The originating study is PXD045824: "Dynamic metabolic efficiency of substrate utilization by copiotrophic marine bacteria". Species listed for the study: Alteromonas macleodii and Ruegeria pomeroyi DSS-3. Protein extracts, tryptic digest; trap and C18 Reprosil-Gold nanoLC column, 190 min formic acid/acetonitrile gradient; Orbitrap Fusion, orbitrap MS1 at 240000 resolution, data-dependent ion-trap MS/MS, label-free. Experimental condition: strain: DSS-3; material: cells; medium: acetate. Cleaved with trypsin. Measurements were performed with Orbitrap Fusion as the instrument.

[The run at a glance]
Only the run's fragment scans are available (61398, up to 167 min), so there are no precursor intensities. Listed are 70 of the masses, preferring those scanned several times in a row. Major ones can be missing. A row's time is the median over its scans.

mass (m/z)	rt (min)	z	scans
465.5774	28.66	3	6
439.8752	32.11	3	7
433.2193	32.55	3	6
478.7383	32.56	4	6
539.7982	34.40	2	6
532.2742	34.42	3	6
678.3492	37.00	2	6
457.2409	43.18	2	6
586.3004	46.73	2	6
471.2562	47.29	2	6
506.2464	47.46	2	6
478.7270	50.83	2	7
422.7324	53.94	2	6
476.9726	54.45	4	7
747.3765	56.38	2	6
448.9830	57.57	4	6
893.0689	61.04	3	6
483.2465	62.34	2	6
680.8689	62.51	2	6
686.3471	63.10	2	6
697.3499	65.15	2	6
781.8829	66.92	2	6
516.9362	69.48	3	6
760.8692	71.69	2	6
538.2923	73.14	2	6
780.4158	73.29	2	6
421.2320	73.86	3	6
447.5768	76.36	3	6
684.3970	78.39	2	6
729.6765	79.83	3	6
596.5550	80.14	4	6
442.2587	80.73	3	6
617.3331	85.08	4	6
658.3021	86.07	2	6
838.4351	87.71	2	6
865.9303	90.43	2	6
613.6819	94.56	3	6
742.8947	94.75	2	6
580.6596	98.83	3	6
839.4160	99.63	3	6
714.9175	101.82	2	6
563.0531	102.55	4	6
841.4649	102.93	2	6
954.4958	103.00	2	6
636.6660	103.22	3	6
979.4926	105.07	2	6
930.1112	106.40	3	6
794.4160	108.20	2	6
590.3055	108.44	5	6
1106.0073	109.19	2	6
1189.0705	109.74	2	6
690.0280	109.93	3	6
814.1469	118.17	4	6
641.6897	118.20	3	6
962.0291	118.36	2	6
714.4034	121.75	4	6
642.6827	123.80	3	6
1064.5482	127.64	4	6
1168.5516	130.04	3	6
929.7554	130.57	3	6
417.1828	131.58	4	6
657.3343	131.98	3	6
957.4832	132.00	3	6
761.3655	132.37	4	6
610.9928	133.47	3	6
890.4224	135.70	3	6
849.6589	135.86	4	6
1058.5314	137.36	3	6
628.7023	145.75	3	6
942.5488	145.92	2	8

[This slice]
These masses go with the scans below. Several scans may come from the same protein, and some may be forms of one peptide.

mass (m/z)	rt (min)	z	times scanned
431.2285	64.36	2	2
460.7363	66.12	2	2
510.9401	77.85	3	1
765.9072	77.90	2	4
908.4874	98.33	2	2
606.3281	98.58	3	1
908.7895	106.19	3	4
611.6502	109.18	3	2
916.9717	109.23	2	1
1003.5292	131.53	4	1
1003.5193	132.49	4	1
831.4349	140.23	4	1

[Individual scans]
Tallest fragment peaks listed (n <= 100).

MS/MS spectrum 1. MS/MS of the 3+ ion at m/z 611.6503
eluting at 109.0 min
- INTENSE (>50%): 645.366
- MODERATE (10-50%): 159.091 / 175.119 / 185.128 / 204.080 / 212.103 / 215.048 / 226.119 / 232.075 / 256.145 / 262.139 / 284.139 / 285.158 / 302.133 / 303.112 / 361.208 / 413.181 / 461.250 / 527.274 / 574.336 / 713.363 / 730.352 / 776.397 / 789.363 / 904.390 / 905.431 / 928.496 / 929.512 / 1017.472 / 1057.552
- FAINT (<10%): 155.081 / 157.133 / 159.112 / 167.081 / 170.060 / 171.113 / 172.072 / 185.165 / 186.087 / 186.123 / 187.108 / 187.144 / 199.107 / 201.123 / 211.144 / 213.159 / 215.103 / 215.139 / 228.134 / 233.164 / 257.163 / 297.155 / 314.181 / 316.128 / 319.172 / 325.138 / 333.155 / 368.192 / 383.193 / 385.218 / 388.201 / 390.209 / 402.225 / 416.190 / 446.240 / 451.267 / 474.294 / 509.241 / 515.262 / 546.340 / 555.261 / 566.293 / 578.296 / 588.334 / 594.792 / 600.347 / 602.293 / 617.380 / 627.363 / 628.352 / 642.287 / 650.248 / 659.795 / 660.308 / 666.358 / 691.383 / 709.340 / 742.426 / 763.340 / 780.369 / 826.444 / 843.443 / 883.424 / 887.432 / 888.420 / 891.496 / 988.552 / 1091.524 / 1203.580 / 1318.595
Proposed peptide: KGQFLAPWEMGNIVDK - 0.99
Protein: 2-dehydro-3-deoxyphosphooctonate aldolase (kdsA, Q5LUV5)
Interpreted peaks:
| m/z | ion |
|---|---|
| 159.091 | imm. W |
| 186.123 | b2 |
| 262.139 | y2 |
| 297.155 | b3-NH3 |
| 314.181 | b3 |
| 333.155 | internal GQF |
| 361.208 | y3 |
| 413.181 | internal PWE |
| 446.240 | internal GQFL |
| 461.250 | b4 |
| 474.294 | y4 |
| 546.340 | a5 |
| 574.336 | b5 |
| 588.334 | y5 |
| 594.792 | b10++ |
| 617.380 | a6 |
| 627.363 | b6-H2O |
| 628.352 | b6-NH3 |
| 645.366 | b6 |
| 742.426 | b7 |
| 776.397 | y7 |
| 887.432 | y8-H2O |
| 888.420 | y8-NH3 |
| 905.431 | y8 |
| 928.496 | b8 |
| 1057.552 | b9 |
| 1091.524 | y9 |
Likely co-fragmented peptide: AC(+57.02)AIVDSVLDFDHASGR (3+), giving y1 175.119, b2 232.075, b3 303.112, y3 319.172, y4 390.209, b5 515.262, y7 789.363, y8 904.390, y9 1017.472, y11 1203.580, y12 1318.595

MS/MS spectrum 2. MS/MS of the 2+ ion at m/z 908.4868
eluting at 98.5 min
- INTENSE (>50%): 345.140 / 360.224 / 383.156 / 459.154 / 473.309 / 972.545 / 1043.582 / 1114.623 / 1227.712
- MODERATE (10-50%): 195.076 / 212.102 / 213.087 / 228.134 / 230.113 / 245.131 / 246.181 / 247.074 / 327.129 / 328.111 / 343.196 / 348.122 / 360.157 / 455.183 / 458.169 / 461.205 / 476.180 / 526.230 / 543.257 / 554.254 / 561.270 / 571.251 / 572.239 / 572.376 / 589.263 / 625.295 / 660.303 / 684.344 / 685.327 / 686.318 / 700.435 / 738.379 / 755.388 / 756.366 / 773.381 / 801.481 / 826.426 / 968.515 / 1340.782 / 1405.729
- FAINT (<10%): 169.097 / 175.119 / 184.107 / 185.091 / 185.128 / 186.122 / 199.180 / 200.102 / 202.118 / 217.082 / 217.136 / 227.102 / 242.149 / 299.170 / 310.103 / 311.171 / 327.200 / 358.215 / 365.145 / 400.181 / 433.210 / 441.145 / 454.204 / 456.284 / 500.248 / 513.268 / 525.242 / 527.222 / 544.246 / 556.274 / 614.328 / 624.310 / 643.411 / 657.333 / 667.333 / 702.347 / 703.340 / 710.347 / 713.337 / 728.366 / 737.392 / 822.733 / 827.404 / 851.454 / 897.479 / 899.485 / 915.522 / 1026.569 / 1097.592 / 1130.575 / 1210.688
Proposed peptide: QTDMLLAAGNTGAVINVK - 0.99
Protein: 2-dehydro-3-deoxyphosphooctonate aldolase (kdsA, Q5LUV5)
Interpreted peaks:
| m/z | ion |
|---|---|
| 185.128 | internal LA |
| 200.102 | internal AAG |
| 202.118 | a2 |
| 212.102 | b2-H2O |
| 213.087 | b2-NH3 |
| 217.082 | internal TD |
| 217.136 | internal ML-CO |
| 228.134 | internal IN |
| 230.113 | b2 |
| 245.131 | internal ML |
| 246.181 | y2 |
| 247.074 | internal DM |
| 327.129 | b3-H2O |
| 327.200 | internal VIN |
| 328.111 | b3-NH3 |
| 343.196 | y3-NH3 |
| 345.140 | b3 |
| 348.122 | internal TDM |
| 358.215 | internal MLL |
| 360.157 | internal DML |
| 360.224 | y3 |
| 456.284 | y4-NH3 |
| 458.169 | b4-H2O |
| 459.154 | b4-NH3 |
| 461.205 | internal TDML |
| 473.309 | y4 |
| 476.180 | b4 |
| 561.270 | a5 |
| 571.251 | b5-H2O |
| 572.239 | b5-NH3 |
| 572.376 | y5 |
| 589.263 | b5 |
| 643.411 | y6 |
| 685.327 | b6-NH3 |
| 700.435 | y7 |
| 702.347 | b6 |
| 773.381 | b7 |
| 801.481 | y8 |
| 899.485 | parent-H2O++ |
| 915.522 | y9 |
| 972.545 | y10 |
| 1043.582 | y11 |
| 1097.592 | y12-NH3 |
| 1114.623 | y12 |
| 1210.688 | y13-NH3 |
| 1227.712 | y13 |
| 1340.782 | y14 |

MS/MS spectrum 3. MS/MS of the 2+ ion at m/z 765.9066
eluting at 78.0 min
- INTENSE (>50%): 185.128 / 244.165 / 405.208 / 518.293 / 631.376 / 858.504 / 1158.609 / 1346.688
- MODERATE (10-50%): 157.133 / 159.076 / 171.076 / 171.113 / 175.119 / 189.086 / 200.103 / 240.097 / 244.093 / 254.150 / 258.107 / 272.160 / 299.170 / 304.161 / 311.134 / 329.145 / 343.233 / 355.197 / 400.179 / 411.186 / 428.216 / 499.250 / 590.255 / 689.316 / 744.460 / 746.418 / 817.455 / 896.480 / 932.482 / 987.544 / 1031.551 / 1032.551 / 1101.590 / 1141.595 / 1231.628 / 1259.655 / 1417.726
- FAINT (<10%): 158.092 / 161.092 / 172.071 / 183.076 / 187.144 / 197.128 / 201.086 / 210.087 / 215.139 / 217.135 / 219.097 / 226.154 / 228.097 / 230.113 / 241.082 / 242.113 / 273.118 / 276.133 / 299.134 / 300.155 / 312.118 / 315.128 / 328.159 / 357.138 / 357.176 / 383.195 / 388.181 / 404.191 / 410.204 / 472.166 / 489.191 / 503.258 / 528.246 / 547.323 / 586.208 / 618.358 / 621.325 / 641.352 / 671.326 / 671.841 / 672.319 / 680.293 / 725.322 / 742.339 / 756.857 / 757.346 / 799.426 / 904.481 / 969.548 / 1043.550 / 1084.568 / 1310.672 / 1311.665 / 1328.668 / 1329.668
Proposed peptide: IASTGNENILLTER - 0.99
Protein: 2-dehydro-3-deoxyphosphooctonate aldolase (kdsA, Q5LUV5)
Interpreted peaks:
| m/z | ion |
|---|---|
| 157.133 | a2 |
| 158.092 | y1-NH3 |
| 159.076 | internal AS |
| 161.092 | internal ST-CO |
| 171.076 | internal ST-H2O |
| 172.071 | internal GN |
| 175.119 | y1 |
| 185.128 | b2 |
| 187.144 | internal LT-CO |
| 189.086 | internal ST |
| 197.128 | internal LT-H2O |
| 215.139 | internal LT |
| 244.093 | internal NE |
| 244.165 | a3 |
| 254.150 | b3-H2O |
| 272.160 | b3 |
| 273.118 | internal TGN |
| 304.161 | y2 |
| 355.197 | b4-H2O |
| 357.176 | internal ENI |
| 388.181 | y3-NH3 |
| 405.208 | y3 |
| 518.293 | y4 |
| 621.325 | y11-H2O++ |
| 631.376 | y5 |
| 744.460 | y6 |
| 858.504 | y7 |
| 987.544 | y8 |
| 1084.568 | y9-NH3 |
| 1101.590 | y9 |
| 1158.609 | y10 |
| 1259.655 | y11 |
| 1328.668 | y12-H2O |
| 1329.668 | y12-NH3 |
| 1346.688 | y12 |
| 1417.726 | y13 |

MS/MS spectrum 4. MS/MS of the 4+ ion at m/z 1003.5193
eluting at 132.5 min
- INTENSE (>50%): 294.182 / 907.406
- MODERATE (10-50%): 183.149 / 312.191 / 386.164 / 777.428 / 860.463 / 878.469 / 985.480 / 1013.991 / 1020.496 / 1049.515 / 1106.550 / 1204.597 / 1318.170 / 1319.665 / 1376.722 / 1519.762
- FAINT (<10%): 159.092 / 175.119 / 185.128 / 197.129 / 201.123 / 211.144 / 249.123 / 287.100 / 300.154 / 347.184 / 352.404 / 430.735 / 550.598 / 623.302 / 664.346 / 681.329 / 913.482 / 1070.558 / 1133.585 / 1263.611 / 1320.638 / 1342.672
Proposed peptide: HVQIADLTVGNDLPLTIIAGPC(+57.02)QLESADHAQMIAGTLK - 0.60
Protein: 2-dehydro-3-deoxyphosphooctonate aldolase (kdsA, Q5LUV5), if the peptide is right
Interpreted peaks:
| m/z | ion |
|---|---|
| 201.123 | y4-NH3++ |
| 287.100 | internal GND |
| 294.182 | internal PLT-H2O |
| 300.154 | internal IAD |
| 312.191 | internal PLT |
| 347.184 | b3-H2O |
| 430.735 | b8-H2O++ |
| 664.346 | b6 |
| 777.428 | b7 |
| 860.463 | b8-H2O |
| 878.469 | b8 |
| 985.480 | y18++ |
| 1013.991 | y19++ |
| 1049.515 | y20++ |
| 1204.597 | y23-NH3++ |
| 1263.611 | b12 |
| 1318.170 | y25++ |
| 1342.672 | y13 |
| 1376.722 | b13 |

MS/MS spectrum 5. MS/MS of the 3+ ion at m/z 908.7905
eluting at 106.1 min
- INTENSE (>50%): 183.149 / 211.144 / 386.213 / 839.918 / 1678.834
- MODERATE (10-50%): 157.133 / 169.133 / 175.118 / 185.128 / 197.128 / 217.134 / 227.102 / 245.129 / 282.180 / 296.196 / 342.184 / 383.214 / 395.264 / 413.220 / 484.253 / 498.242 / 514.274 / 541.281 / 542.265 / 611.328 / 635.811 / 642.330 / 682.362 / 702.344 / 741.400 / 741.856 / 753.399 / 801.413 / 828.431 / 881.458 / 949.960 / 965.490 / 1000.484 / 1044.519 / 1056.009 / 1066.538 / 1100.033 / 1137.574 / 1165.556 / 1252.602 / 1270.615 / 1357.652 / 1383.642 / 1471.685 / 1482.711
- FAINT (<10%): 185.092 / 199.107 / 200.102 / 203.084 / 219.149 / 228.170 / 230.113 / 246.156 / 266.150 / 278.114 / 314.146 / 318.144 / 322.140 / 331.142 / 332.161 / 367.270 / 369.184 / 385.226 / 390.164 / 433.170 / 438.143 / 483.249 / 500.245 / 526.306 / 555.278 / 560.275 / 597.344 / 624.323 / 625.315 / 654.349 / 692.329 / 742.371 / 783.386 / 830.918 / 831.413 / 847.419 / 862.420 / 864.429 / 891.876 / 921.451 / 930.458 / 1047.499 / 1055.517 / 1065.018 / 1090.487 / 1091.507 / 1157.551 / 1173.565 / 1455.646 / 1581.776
Proposed peptide: ALPIMAQTGYPVVMDATHSVQQPGGR - 0.99
Protein: 2-dehydro-3-deoxyphosphooctonate aldolase (kdsA, Q5LUV5)
Interpreted peaks:
| m/z | ion |
|---|---|
| 157.133 | a2 |
| 169.133 | internal PV-CO |
| 175.118 | y1 |
| 183.149 | internal LP-CO |
| 185.128 | b2 |
| 197.128 | internal PV |
| 200.102 | internal AQ |
| 203.084 | internal MA |
| 211.144 | internal LP |
| 230.113 | internal QT |
| 282.180 | b3 |
| 296.196 | internal PVV |
| 318.144 | internal GYP |
| 322.140 | internal TGY |
| 331.142 | internal MAQ |
| 342.184 | internal PIM |
| 367.270 | a4 |
| 369.184 | y4-NH3 |
| 386.213 | y4 |
| 395.264 | b4 |
| 413.220 | internal PIMA |
| 483.249 | y9++ |
| 514.274 | y5 |
| 526.306 | b5 |
| 541.281 | internal PIMAQ |
| 542.265 | internal PVVMD |
| 597.344 | b6 |
| 642.330 | y6 |
| 692.329 | y13++ |
| 741.400 | y7 |
| 741.856 | y14++ |
| 828.431 | y8 |
| 830.918 | y16-H2O++ |
| 831.413 | y16-NH3++ |
| 839.918 | y16++ |
| 847.419 | y24+++ |
| 921.451 | y17++ |
| 949.960 | y18++ |
| 965.490 | y9 |
| 1000.484 | y19++ |
| 1055.517 | y20-H2O++ |
| 1056.009 | y20-NH3++ |
| 1066.538 | y10 |
| 1100.033 | y21++ |
| 1137.574 | y11 |
| 1165.556 | y22++ |
| 1252.602 | y12 |
| 1270.615 | y24++ |
| 1383.642 | y13 |
| 1482.711 | y14 |
| 1581.776 | y15 |
| 1678.834 | y16 |
Likely co-fragmented peptide: FPSVEAAVEC(+57.02)YNSPEYQAALDHAR (3+), giving b2 245.129, y2 246.156, b3 332.161, y3 383.214, y4 498.242, y5 611.328, y6 682.362, b7 702.344, y7 753.399, b8 801.413, y8 881.458, b9 930.458, y9 1044.519, b10 1090.487, y10 1173.565, y12 1357.652, y13 1471.685

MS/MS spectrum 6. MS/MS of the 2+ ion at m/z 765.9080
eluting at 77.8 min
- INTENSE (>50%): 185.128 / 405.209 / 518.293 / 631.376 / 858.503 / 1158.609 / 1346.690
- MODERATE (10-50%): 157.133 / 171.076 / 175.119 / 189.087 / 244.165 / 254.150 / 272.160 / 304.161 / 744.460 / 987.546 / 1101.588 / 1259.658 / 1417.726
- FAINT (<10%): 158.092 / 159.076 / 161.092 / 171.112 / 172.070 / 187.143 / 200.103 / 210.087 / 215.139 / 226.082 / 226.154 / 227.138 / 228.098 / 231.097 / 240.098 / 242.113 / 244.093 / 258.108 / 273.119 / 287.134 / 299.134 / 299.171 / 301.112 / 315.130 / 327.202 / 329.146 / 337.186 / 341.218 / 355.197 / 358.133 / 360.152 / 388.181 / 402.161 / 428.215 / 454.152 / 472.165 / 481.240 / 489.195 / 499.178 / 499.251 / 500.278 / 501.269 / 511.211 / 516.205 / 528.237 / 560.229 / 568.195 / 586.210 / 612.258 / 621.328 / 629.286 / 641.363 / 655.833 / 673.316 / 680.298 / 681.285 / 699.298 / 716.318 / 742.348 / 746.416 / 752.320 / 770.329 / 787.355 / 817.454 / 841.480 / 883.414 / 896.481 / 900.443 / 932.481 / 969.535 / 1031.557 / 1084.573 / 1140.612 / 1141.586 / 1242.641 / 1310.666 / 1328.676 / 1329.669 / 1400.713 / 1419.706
The same precursor as scan 3 and at about the same time. Shared peaks include that scan's y6, y7, y8, y9, y10, y11, y12 and y13.
Proposed peptide: IASTGNENILLTER - 0.99
Protein: 2-dehydro-3-deoxyphosphooctonate aldolase (kdsA, Q5LUV5)
Interpreted peaks:
| m/z | ion |
|---|---|
| 157.133 | a2 |
| 158.092 | y1-NH3 |
| 159.076 | internal AS |
| 161.092 | internal ST-CO |
| 171.076 | internal ST-H2O |
| 172.070 | internal GN |
| 175.119 | y1 |
| 185.128 | b2 |
| 187.143 | internal LT-CO |
| 189.087 | internal ST |
| 215.139 | internal LT |
| 226.082 | internal NE-H2O |
| 231.097 | internal TE |
| 244.093 | internal NE |
| 244.165 | a3 |
| 254.150 | b3-H2O |
| 272.160 | b3 |
| 273.119 | internal TGN |
| 287.134 | y2-NH3 |
| 301.112 | internal GNE |
| 304.161 | y2 |
| 341.218 | internal NIL |
| 355.197 | b4-H2O |
| 358.133 | internal NEN |
| 360.152 | internal STGN |
| 388.181 | y3-NH3 |
| 402.161 | internal TGNE |
| 405.209 | y3 |
| 500.278 | y4-H2O |
| 501.269 | y4-NH3 |
| 518.293 | y4 |
| 621.328 | y11-H2O++ |
| 631.376 | y5 |
| 673.316 | b7 |
| 744.460 | y6 |
| 770.329 | b8-NH3 |
| 787.355 | b8 |
| 841.480 | y7-NH3 |
| 858.503 | y7 |
| 883.414 | b9-NH3 |
| 900.443 | b9 |
| 969.535 | y8-H2O |
| 987.546 | y8 |
| 1101.588 | y9 |
| 1141.586 | y10-NH3 |
| 1158.609 | y10 |
| 1242.641 | y11-NH3 |
| 1259.658 | y11 |
| 1328.676 | y12-H2O |
| 1329.669 | y12-NH3 |
| 1346.690 | y12 |
| 1417.726 | y13 |

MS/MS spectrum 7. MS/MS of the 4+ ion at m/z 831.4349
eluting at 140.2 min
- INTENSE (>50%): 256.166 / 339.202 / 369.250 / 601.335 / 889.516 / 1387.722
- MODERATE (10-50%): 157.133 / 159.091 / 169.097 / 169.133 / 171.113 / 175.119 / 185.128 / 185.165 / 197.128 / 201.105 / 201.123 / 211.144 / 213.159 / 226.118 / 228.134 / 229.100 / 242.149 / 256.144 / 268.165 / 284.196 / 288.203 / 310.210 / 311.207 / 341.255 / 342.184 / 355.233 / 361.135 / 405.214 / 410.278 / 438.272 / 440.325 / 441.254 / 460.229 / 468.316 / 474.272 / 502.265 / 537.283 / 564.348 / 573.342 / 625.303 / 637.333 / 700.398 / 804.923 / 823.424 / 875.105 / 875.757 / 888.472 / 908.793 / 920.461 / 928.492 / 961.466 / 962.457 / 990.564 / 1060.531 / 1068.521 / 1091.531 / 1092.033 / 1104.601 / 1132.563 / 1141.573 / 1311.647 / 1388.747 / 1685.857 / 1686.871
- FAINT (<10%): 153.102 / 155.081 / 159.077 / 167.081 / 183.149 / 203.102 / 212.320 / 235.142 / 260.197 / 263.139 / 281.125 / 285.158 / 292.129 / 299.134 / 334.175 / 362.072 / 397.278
Proposed peptide: not identified

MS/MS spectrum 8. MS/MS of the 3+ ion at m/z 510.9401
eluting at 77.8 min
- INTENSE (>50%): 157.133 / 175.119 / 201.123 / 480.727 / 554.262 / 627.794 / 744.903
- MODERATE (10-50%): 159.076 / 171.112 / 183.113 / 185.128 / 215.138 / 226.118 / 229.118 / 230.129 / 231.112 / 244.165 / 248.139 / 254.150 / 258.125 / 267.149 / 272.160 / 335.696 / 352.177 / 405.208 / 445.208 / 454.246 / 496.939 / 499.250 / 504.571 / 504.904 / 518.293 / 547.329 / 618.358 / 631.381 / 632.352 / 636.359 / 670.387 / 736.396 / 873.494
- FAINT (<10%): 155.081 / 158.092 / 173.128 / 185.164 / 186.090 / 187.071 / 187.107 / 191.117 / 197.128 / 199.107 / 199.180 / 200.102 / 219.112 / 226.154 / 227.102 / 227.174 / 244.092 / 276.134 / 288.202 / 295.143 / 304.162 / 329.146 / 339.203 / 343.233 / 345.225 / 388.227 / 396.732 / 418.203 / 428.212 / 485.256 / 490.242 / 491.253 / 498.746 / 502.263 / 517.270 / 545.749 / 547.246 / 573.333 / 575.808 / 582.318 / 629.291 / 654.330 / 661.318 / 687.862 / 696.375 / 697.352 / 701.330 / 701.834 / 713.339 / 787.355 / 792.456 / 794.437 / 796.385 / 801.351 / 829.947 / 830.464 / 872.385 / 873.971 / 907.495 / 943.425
The same neutral mass as scan 3, in a different charge state and at about the same time. Recurring here: scan 3's b2, b3, y1, y2, y3, y4 and y5.
Proposed peptide: IASTGNENILLTER - 0.99
Protein: 2-dehydro-3-deoxyphosphooctonate aldolase (kdsA, Q5LUV5)
Interpreted peaks:
| m/z | ion |
|---|---|
| 157.133 | a2 |
| 158.092 | y1-NH3 |
| 175.119 | y1 |
| 185.128 | b2 |
| 244.165 | a3 |
| 254.150 | b3-H2O |
| 272.160 | b3 |
| 304.162 | y2 |
| 405.208 | y3 |
| 518.293 | y4 |
| 631.381 | y5 |
| 787.355 | b8 |

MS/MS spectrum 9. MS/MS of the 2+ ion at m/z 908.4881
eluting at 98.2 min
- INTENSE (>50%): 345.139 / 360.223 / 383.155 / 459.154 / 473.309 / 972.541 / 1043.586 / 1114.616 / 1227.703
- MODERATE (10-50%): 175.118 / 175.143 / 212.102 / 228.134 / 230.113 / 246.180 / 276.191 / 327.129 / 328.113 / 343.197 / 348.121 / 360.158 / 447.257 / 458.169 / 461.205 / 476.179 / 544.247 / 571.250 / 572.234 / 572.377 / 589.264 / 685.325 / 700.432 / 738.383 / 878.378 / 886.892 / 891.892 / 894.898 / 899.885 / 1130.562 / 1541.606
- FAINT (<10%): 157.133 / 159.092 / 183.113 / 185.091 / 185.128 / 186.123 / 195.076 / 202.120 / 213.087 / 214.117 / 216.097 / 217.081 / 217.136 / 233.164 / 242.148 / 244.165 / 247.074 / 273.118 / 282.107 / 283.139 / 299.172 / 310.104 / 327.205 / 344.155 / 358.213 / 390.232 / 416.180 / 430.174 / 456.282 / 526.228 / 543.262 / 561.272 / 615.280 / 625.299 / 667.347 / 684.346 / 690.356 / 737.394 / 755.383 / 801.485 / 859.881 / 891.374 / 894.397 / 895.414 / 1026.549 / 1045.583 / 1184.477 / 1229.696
Same precursor as scan 2 and at about the same time. Shared peaks include scan 2's y4, y5, y7, y8, y10, y11, y12 and y13.
Proposed peptide: QTDMLLAAGNTGAVINVK - 0.99
Protein: 2-dehydro-3-deoxyphosphooctonate aldolase (kdsA, Q5LUV5)
Interpreted peaks:
| m/z | ion |
|---|---|
| 157.133 | internal LA-CO |
| 185.128 | internal LA |
| 186.123 | internal NV-CO |
| 202.120 | a2 |
| 212.102 | b2-H2O |
| 213.087 | b2-NH3 |
| 214.117 | internal NV |
| 216.097 | internal NT |
| 217.081 | internal TD |
| 228.134 | internal IN |
| 230.113 | b2 |
| 246.180 | y2 |
| 247.074 | internal DM |
| 273.118 | internal GNT |
| 327.129 | b3-H2O |
| 328.113 | b3-NH3 |
| 343.197 | y3-NH3 |
| 344.155 | internal AGNT |
| 345.139 | b3 |
| 348.121 | internal TDM |
| 358.213 | internal MLL |
| 360.158 | internal DML |
| 360.223 | y3 |
| 456.282 | y4-NH3 |
| 458.169 | b4-H2O |
| 459.154 | b4-NH3 |
| 461.205 | internal TDML |
| 473.309 | y4 |
| 476.179 | b4 |
| 561.272 | a5 |
| 571.250 | b5-H2O |
| 572.234 | b5-NH3 |
| 572.377 | y5 |
| 589.264 | b5 |
| 685.325 | b6-NH3 |
| 700.432 | y7 |
| 801.485 | y8 |
| 972.541 | y10 |
| 1026.549 | y11-NH3 |
| 1043.586 | y11 |
| 1114.616 | y12 |
| 1227.703 | y13 |

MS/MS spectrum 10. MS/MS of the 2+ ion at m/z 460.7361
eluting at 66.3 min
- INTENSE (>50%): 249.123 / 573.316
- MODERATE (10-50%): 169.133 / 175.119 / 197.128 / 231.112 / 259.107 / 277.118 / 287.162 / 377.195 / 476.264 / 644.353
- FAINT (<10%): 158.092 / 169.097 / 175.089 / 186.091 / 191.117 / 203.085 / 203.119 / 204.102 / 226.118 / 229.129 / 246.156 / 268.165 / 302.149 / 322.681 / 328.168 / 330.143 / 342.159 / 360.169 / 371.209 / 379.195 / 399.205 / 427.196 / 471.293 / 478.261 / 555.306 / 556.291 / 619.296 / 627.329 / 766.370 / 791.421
Proposed peptide: EFAPVMAR - 0.99
Protein: 2-dehydro-3-deoxyphosphooctonate aldolase (kdsA, Q5LUV5)
Interpreted peaks:
| m/z | ion |
|---|---|
| 158.092 | y1-NH3 |
| 169.097 | internal AP |
| 169.133 | internal PV-CO |
| 175.089 | internal MA-CO |
| 175.119 | y1 |
| 197.128 | internal PV |
| 203.085 | internal MA |
| 229.129 | y2-NH3 |
| 246.156 | y2 |
| 249.123 | a2 |
| 259.107 | b2-H2O |
| 268.165 | internal APV |
| 277.118 | b2 |
| 287.162 | y5++ |
| 322.681 | y6++ |
| 328.168 | internal PVM |
| 330.143 | b3-H2O |
| 360.169 | y3-NH3 |
| 377.195 | y3 |
| 399.205 | internal APVM |
| 427.196 | b4-H2O |
| 476.264 | y4 |
| 556.291 | y5-NH3 |
| 573.316 | y5 |
| 627.329 | y6-NH3 |
| 644.353 | y6 |
| 791.421 | y7 |

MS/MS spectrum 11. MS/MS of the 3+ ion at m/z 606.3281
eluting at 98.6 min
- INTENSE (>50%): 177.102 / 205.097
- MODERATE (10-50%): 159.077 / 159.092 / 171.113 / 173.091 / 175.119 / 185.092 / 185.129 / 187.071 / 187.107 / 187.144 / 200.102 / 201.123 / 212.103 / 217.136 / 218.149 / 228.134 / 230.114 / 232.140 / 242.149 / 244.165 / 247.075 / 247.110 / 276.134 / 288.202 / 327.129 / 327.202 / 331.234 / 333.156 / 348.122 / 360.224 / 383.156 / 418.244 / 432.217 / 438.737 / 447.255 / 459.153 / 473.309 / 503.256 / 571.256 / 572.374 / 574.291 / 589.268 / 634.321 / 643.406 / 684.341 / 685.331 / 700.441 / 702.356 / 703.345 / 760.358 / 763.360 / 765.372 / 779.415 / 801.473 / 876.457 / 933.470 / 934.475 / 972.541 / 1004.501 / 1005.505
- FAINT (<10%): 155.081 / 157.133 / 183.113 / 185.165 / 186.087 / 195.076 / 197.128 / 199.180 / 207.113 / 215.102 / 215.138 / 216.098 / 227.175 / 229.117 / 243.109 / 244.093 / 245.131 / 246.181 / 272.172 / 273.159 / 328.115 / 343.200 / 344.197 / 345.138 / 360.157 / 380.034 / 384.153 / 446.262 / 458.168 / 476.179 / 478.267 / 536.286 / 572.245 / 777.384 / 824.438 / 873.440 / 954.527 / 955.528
Proposed peptide: QTDMLLAAGNTGAVINVK as its M+1 isotope - 0.99
Protein: 2-dehydro-3-deoxyphosphooctonate aldolase (kdsA, Q5LUV5)
Interpreted peaks:
| m/z | ion |
|---|---|
| 200.102 | internal AAG |
| 212.103 | b2-H2O |
| 228.134 | internal GAV |
| 230.114 | b2 |
| 243.109 | internal AGN |
| 246.181 | y2 |
| 327.129 | b3-H2O |
| 327.202 | internal VIN |
| 328.115 | b3-NH3 |
| 343.200 | y3-NH3 |
| 345.138 | b3 |
| 348.122 | internal TDM |
| 360.157 | internal DML |
| 360.224 | y3 |
| 458.168 | b4-H2O |
| 459.153 | b4-NH3 |
| 473.309 | y4 |
| 476.179 | b4 |
| 478.267 | y10-NH3++ |
| 571.256 | b5-H2O |
| 572.245 | b5-NH3 |
| 572.374 | y5 |
| 589.268 | b5 |
| 643.406 | y6 |
| 684.341 | b6-H2O |
| 685.331 | b6-NH3 |
| 700.441 | y7 |
| 702.356 | b6 |
| 801.473 | y8 |
| 954.527 | y10-H2O |
| 955.528 | y10-NH3 |
| 972.541 | y10 |

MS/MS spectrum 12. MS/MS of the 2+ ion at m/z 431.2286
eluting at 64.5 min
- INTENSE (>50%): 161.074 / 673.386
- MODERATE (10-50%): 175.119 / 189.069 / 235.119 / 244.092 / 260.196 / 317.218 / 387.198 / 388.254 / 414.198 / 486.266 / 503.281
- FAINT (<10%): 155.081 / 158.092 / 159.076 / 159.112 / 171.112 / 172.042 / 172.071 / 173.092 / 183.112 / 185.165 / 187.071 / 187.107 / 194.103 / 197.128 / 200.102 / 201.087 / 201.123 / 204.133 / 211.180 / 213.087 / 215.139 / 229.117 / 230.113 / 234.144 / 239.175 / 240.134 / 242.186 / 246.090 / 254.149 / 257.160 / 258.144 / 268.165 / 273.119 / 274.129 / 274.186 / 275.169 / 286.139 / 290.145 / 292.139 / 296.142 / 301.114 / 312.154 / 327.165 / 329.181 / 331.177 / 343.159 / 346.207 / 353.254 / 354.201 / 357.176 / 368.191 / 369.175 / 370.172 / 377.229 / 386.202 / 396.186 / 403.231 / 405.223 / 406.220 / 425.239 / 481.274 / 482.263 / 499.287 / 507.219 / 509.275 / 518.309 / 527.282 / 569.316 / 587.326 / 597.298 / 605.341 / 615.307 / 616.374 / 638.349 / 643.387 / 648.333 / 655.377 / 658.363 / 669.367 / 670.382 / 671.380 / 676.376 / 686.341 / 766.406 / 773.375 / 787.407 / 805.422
Proposed peptide: GMGIDAGLK - 0.99
Protein: 2-dehydro-3-deoxyphosphooctonate aldolase (kdsA, Q5LUV5)
Interpreted peaks:
| m/z | ion |
|---|---|
| 159.076 | internal DA-CO |
| 161.074 | a2 |
| 171.112 | internal GI |
| 187.071 | internal DA |
| 189.069 | b2 |
| 201.123 | internal ID-CO |
| 229.117 | internal ID |
| 242.186 | y2-H2O |
| 244.092 | internal DAG |
| 246.090 | b3 |
| 260.196 | y2 |
| 286.139 | internal GID |
| 317.218 | y3 |
| 357.176 | internal GIDA |
| 388.254 | y4 |
| 503.281 | y5 |
| 655.377 | y7-H2O |
| 673.386 | y7 |
| 787.407 | y8-NH3 |
Likely co-fragmented peptide: HPGLISAEVPDR (3+), giving y1 175.119, b2 235.119, y2 290.145, b3 292.139, y3 387.198, b4 405.223, y4 486.266, b5 518.309, b6 605.341, y5 615.307, b7 676.376, y6 686.341, y7 773.375, b8 805.422

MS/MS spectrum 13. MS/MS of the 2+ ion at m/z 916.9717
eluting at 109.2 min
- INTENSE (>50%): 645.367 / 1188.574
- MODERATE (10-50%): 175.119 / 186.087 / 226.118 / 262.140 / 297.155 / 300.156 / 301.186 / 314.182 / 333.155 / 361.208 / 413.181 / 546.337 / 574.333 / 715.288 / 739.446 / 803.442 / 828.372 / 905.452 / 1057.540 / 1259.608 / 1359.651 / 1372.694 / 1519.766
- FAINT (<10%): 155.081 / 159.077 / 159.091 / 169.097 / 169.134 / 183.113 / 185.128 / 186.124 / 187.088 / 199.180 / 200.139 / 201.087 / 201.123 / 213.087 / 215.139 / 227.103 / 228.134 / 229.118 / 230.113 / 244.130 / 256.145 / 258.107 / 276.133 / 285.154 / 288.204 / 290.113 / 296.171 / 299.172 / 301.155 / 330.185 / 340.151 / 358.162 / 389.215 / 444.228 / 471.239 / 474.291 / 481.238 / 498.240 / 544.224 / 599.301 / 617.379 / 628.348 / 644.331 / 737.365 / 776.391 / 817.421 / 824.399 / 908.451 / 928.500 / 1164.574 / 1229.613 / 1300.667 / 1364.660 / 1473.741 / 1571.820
Same neutral mass as scan 1, in a different charge state and at about the same time. The peaks in common include scan 1's b6, b8, b9, y2, y3, y4, y7 and y8.
Proposed peptide: KGQFLAPWEMGNIVDK - 0.99
Protein: 2-dehydro-3-deoxyphosphooctonate aldolase (kdsA, Q5LUV5)
Interpreted peaks:
| m/z | ion |
|---|---|
| 159.091 | imm. W |
| 169.097 | b2-NH3 |
| 185.128 | internal LA |
| 186.087 | internal GQ |
| 186.124 | b2 |
| 200.139 | internal NI-CO |
| 228.134 | internal NI |
| 244.130 | y2-H2O |
| 262.140 | y2 |
| 276.133 | internal QF |
| 285.154 | internal GNI |
| 296.171 | b3-H2O |
| 297.155 | b3-NH3 |
| 314.182 | b3 |
| 333.155 | internal GQF |
| 361.208 | y3 |
| 389.215 | internal QFL |
| 413.181 | internal PWE |
| 444.228 | b4-NH3 |
| 474.291 | y4 |
| 544.224 | internal PWEM |
| 546.337 | a5 |
| 574.333 | b5 |
| 617.379 | a6 |
| 628.348 | b6-NH3 |
| 645.367 | b6 |
| 715.288 | internal PWEMGN |
| 776.391 | y7 |
| 824.399 | y14++ |
| 905.452 | y8 |
| 908.451 | parent-NH3++ |
| 928.500 | b8 |
| 1057.540 | b9 |
| 1188.574 | b10 |
| 1259.608 | y11 |
| 1359.651 | b12 |
| 1372.694 | y12 |
| 1519.766 | y13 |
| 1571.820 | b14 |

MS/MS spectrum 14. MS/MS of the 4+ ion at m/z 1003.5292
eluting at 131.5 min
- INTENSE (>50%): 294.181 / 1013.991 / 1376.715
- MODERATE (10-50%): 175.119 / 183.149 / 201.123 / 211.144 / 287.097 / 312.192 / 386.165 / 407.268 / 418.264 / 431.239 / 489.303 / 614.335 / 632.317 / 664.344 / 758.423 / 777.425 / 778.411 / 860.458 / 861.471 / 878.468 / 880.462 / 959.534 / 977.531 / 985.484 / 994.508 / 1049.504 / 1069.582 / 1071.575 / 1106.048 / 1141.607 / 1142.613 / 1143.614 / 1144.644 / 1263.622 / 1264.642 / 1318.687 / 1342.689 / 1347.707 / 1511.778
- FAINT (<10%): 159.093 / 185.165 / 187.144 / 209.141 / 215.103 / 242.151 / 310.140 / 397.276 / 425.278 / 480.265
Proposed peptide: HVQIADLTVGNDLPLTIIAGPC(+57.02)QLESADHAQMIAGTLK - 0.90
Protein: 2-dehydro-3-deoxyphosphooctonate aldolase (kdsA, Q5LUV5)
Interpreted peaks:
| m/z | ion |
|---|---|
| 183.149 | internal LP-CO |
| 201.123 | y4-NH3++ |
| 209.141 | a2 |
| 211.144 | internal LP |
| 242.151 | internal QI |
| 287.097 | internal GND |
| 294.181 | internal PLT-H2O |
| 312.192 | internal PLT |
| 386.165 | internal VGND |
| 418.264 | y4 |
| 425.278 | internal LPLT |
| 431.239 | y8++ |
| 480.265 | b9-H2O++ |
| 489.303 | y5 |
| 632.317 | b12++ |
| 664.344 | b6 |
| 777.425 | b7 |
| 860.458 | b8-H2O |
| 861.471 | y8 |
| 878.468 | b8 |
| 959.534 | b9-H2O |
| 977.531 | b9 |
| 985.484 | y18++ |
| 1013.991 | y19++ |
| 1049.504 | y20++ |
| 1069.582 | y10 |
| 1106.048 | y21++ |
| 1141.607 | b22-NH3++ |
| 1263.622 | b12 |
| 1342.689 | y13 |
| 1376.715 | b13 |

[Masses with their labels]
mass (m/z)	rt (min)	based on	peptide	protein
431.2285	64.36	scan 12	GMGIDAGLK	kdsA
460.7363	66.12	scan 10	EFAPVMAR	kdsA
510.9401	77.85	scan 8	IASTGNENILLTER	kdsA
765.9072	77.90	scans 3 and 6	IASTGNENILLTER	kdsA
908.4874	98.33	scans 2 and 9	QTDMLLAAGNTGAVINVK	kdsA
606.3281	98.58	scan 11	QTDMLLAAGNTGAVINVK as its M+1 isotope	kdsA
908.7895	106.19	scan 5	ALPIMAQTGYPVVMDATHSVQQPGGR	kdsA
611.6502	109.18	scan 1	KGQFLAPWEMGNIVDK	kdsA
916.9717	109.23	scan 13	KGQFLAPWEMGNIVDK	kdsA
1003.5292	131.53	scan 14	HVQIADLTVGNDLPLTIIAGPC(+57.02)QLESADHAQMIAGTLK	kdsA
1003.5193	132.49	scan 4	HVQIADLTVGNDLPLTIIAGPC(+57.02)QLESADHAQMIAGTLK (uncertain)	kdsA, if the peptide is right
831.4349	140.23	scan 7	not assigned	-

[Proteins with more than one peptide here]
- Scans 1, 2, 3, 5, 6, 8, 9, 10, 11, 12, 13 and 14: 7 peptides of 2-dehydro-3-deoxyphosphooctonate aldolase (kdsA, Q5LUV5). These scans cover residues 3-40, 69-77, 119-166, 181-206 and 215-222 of its 277 residues. Scan 4 may belong here too.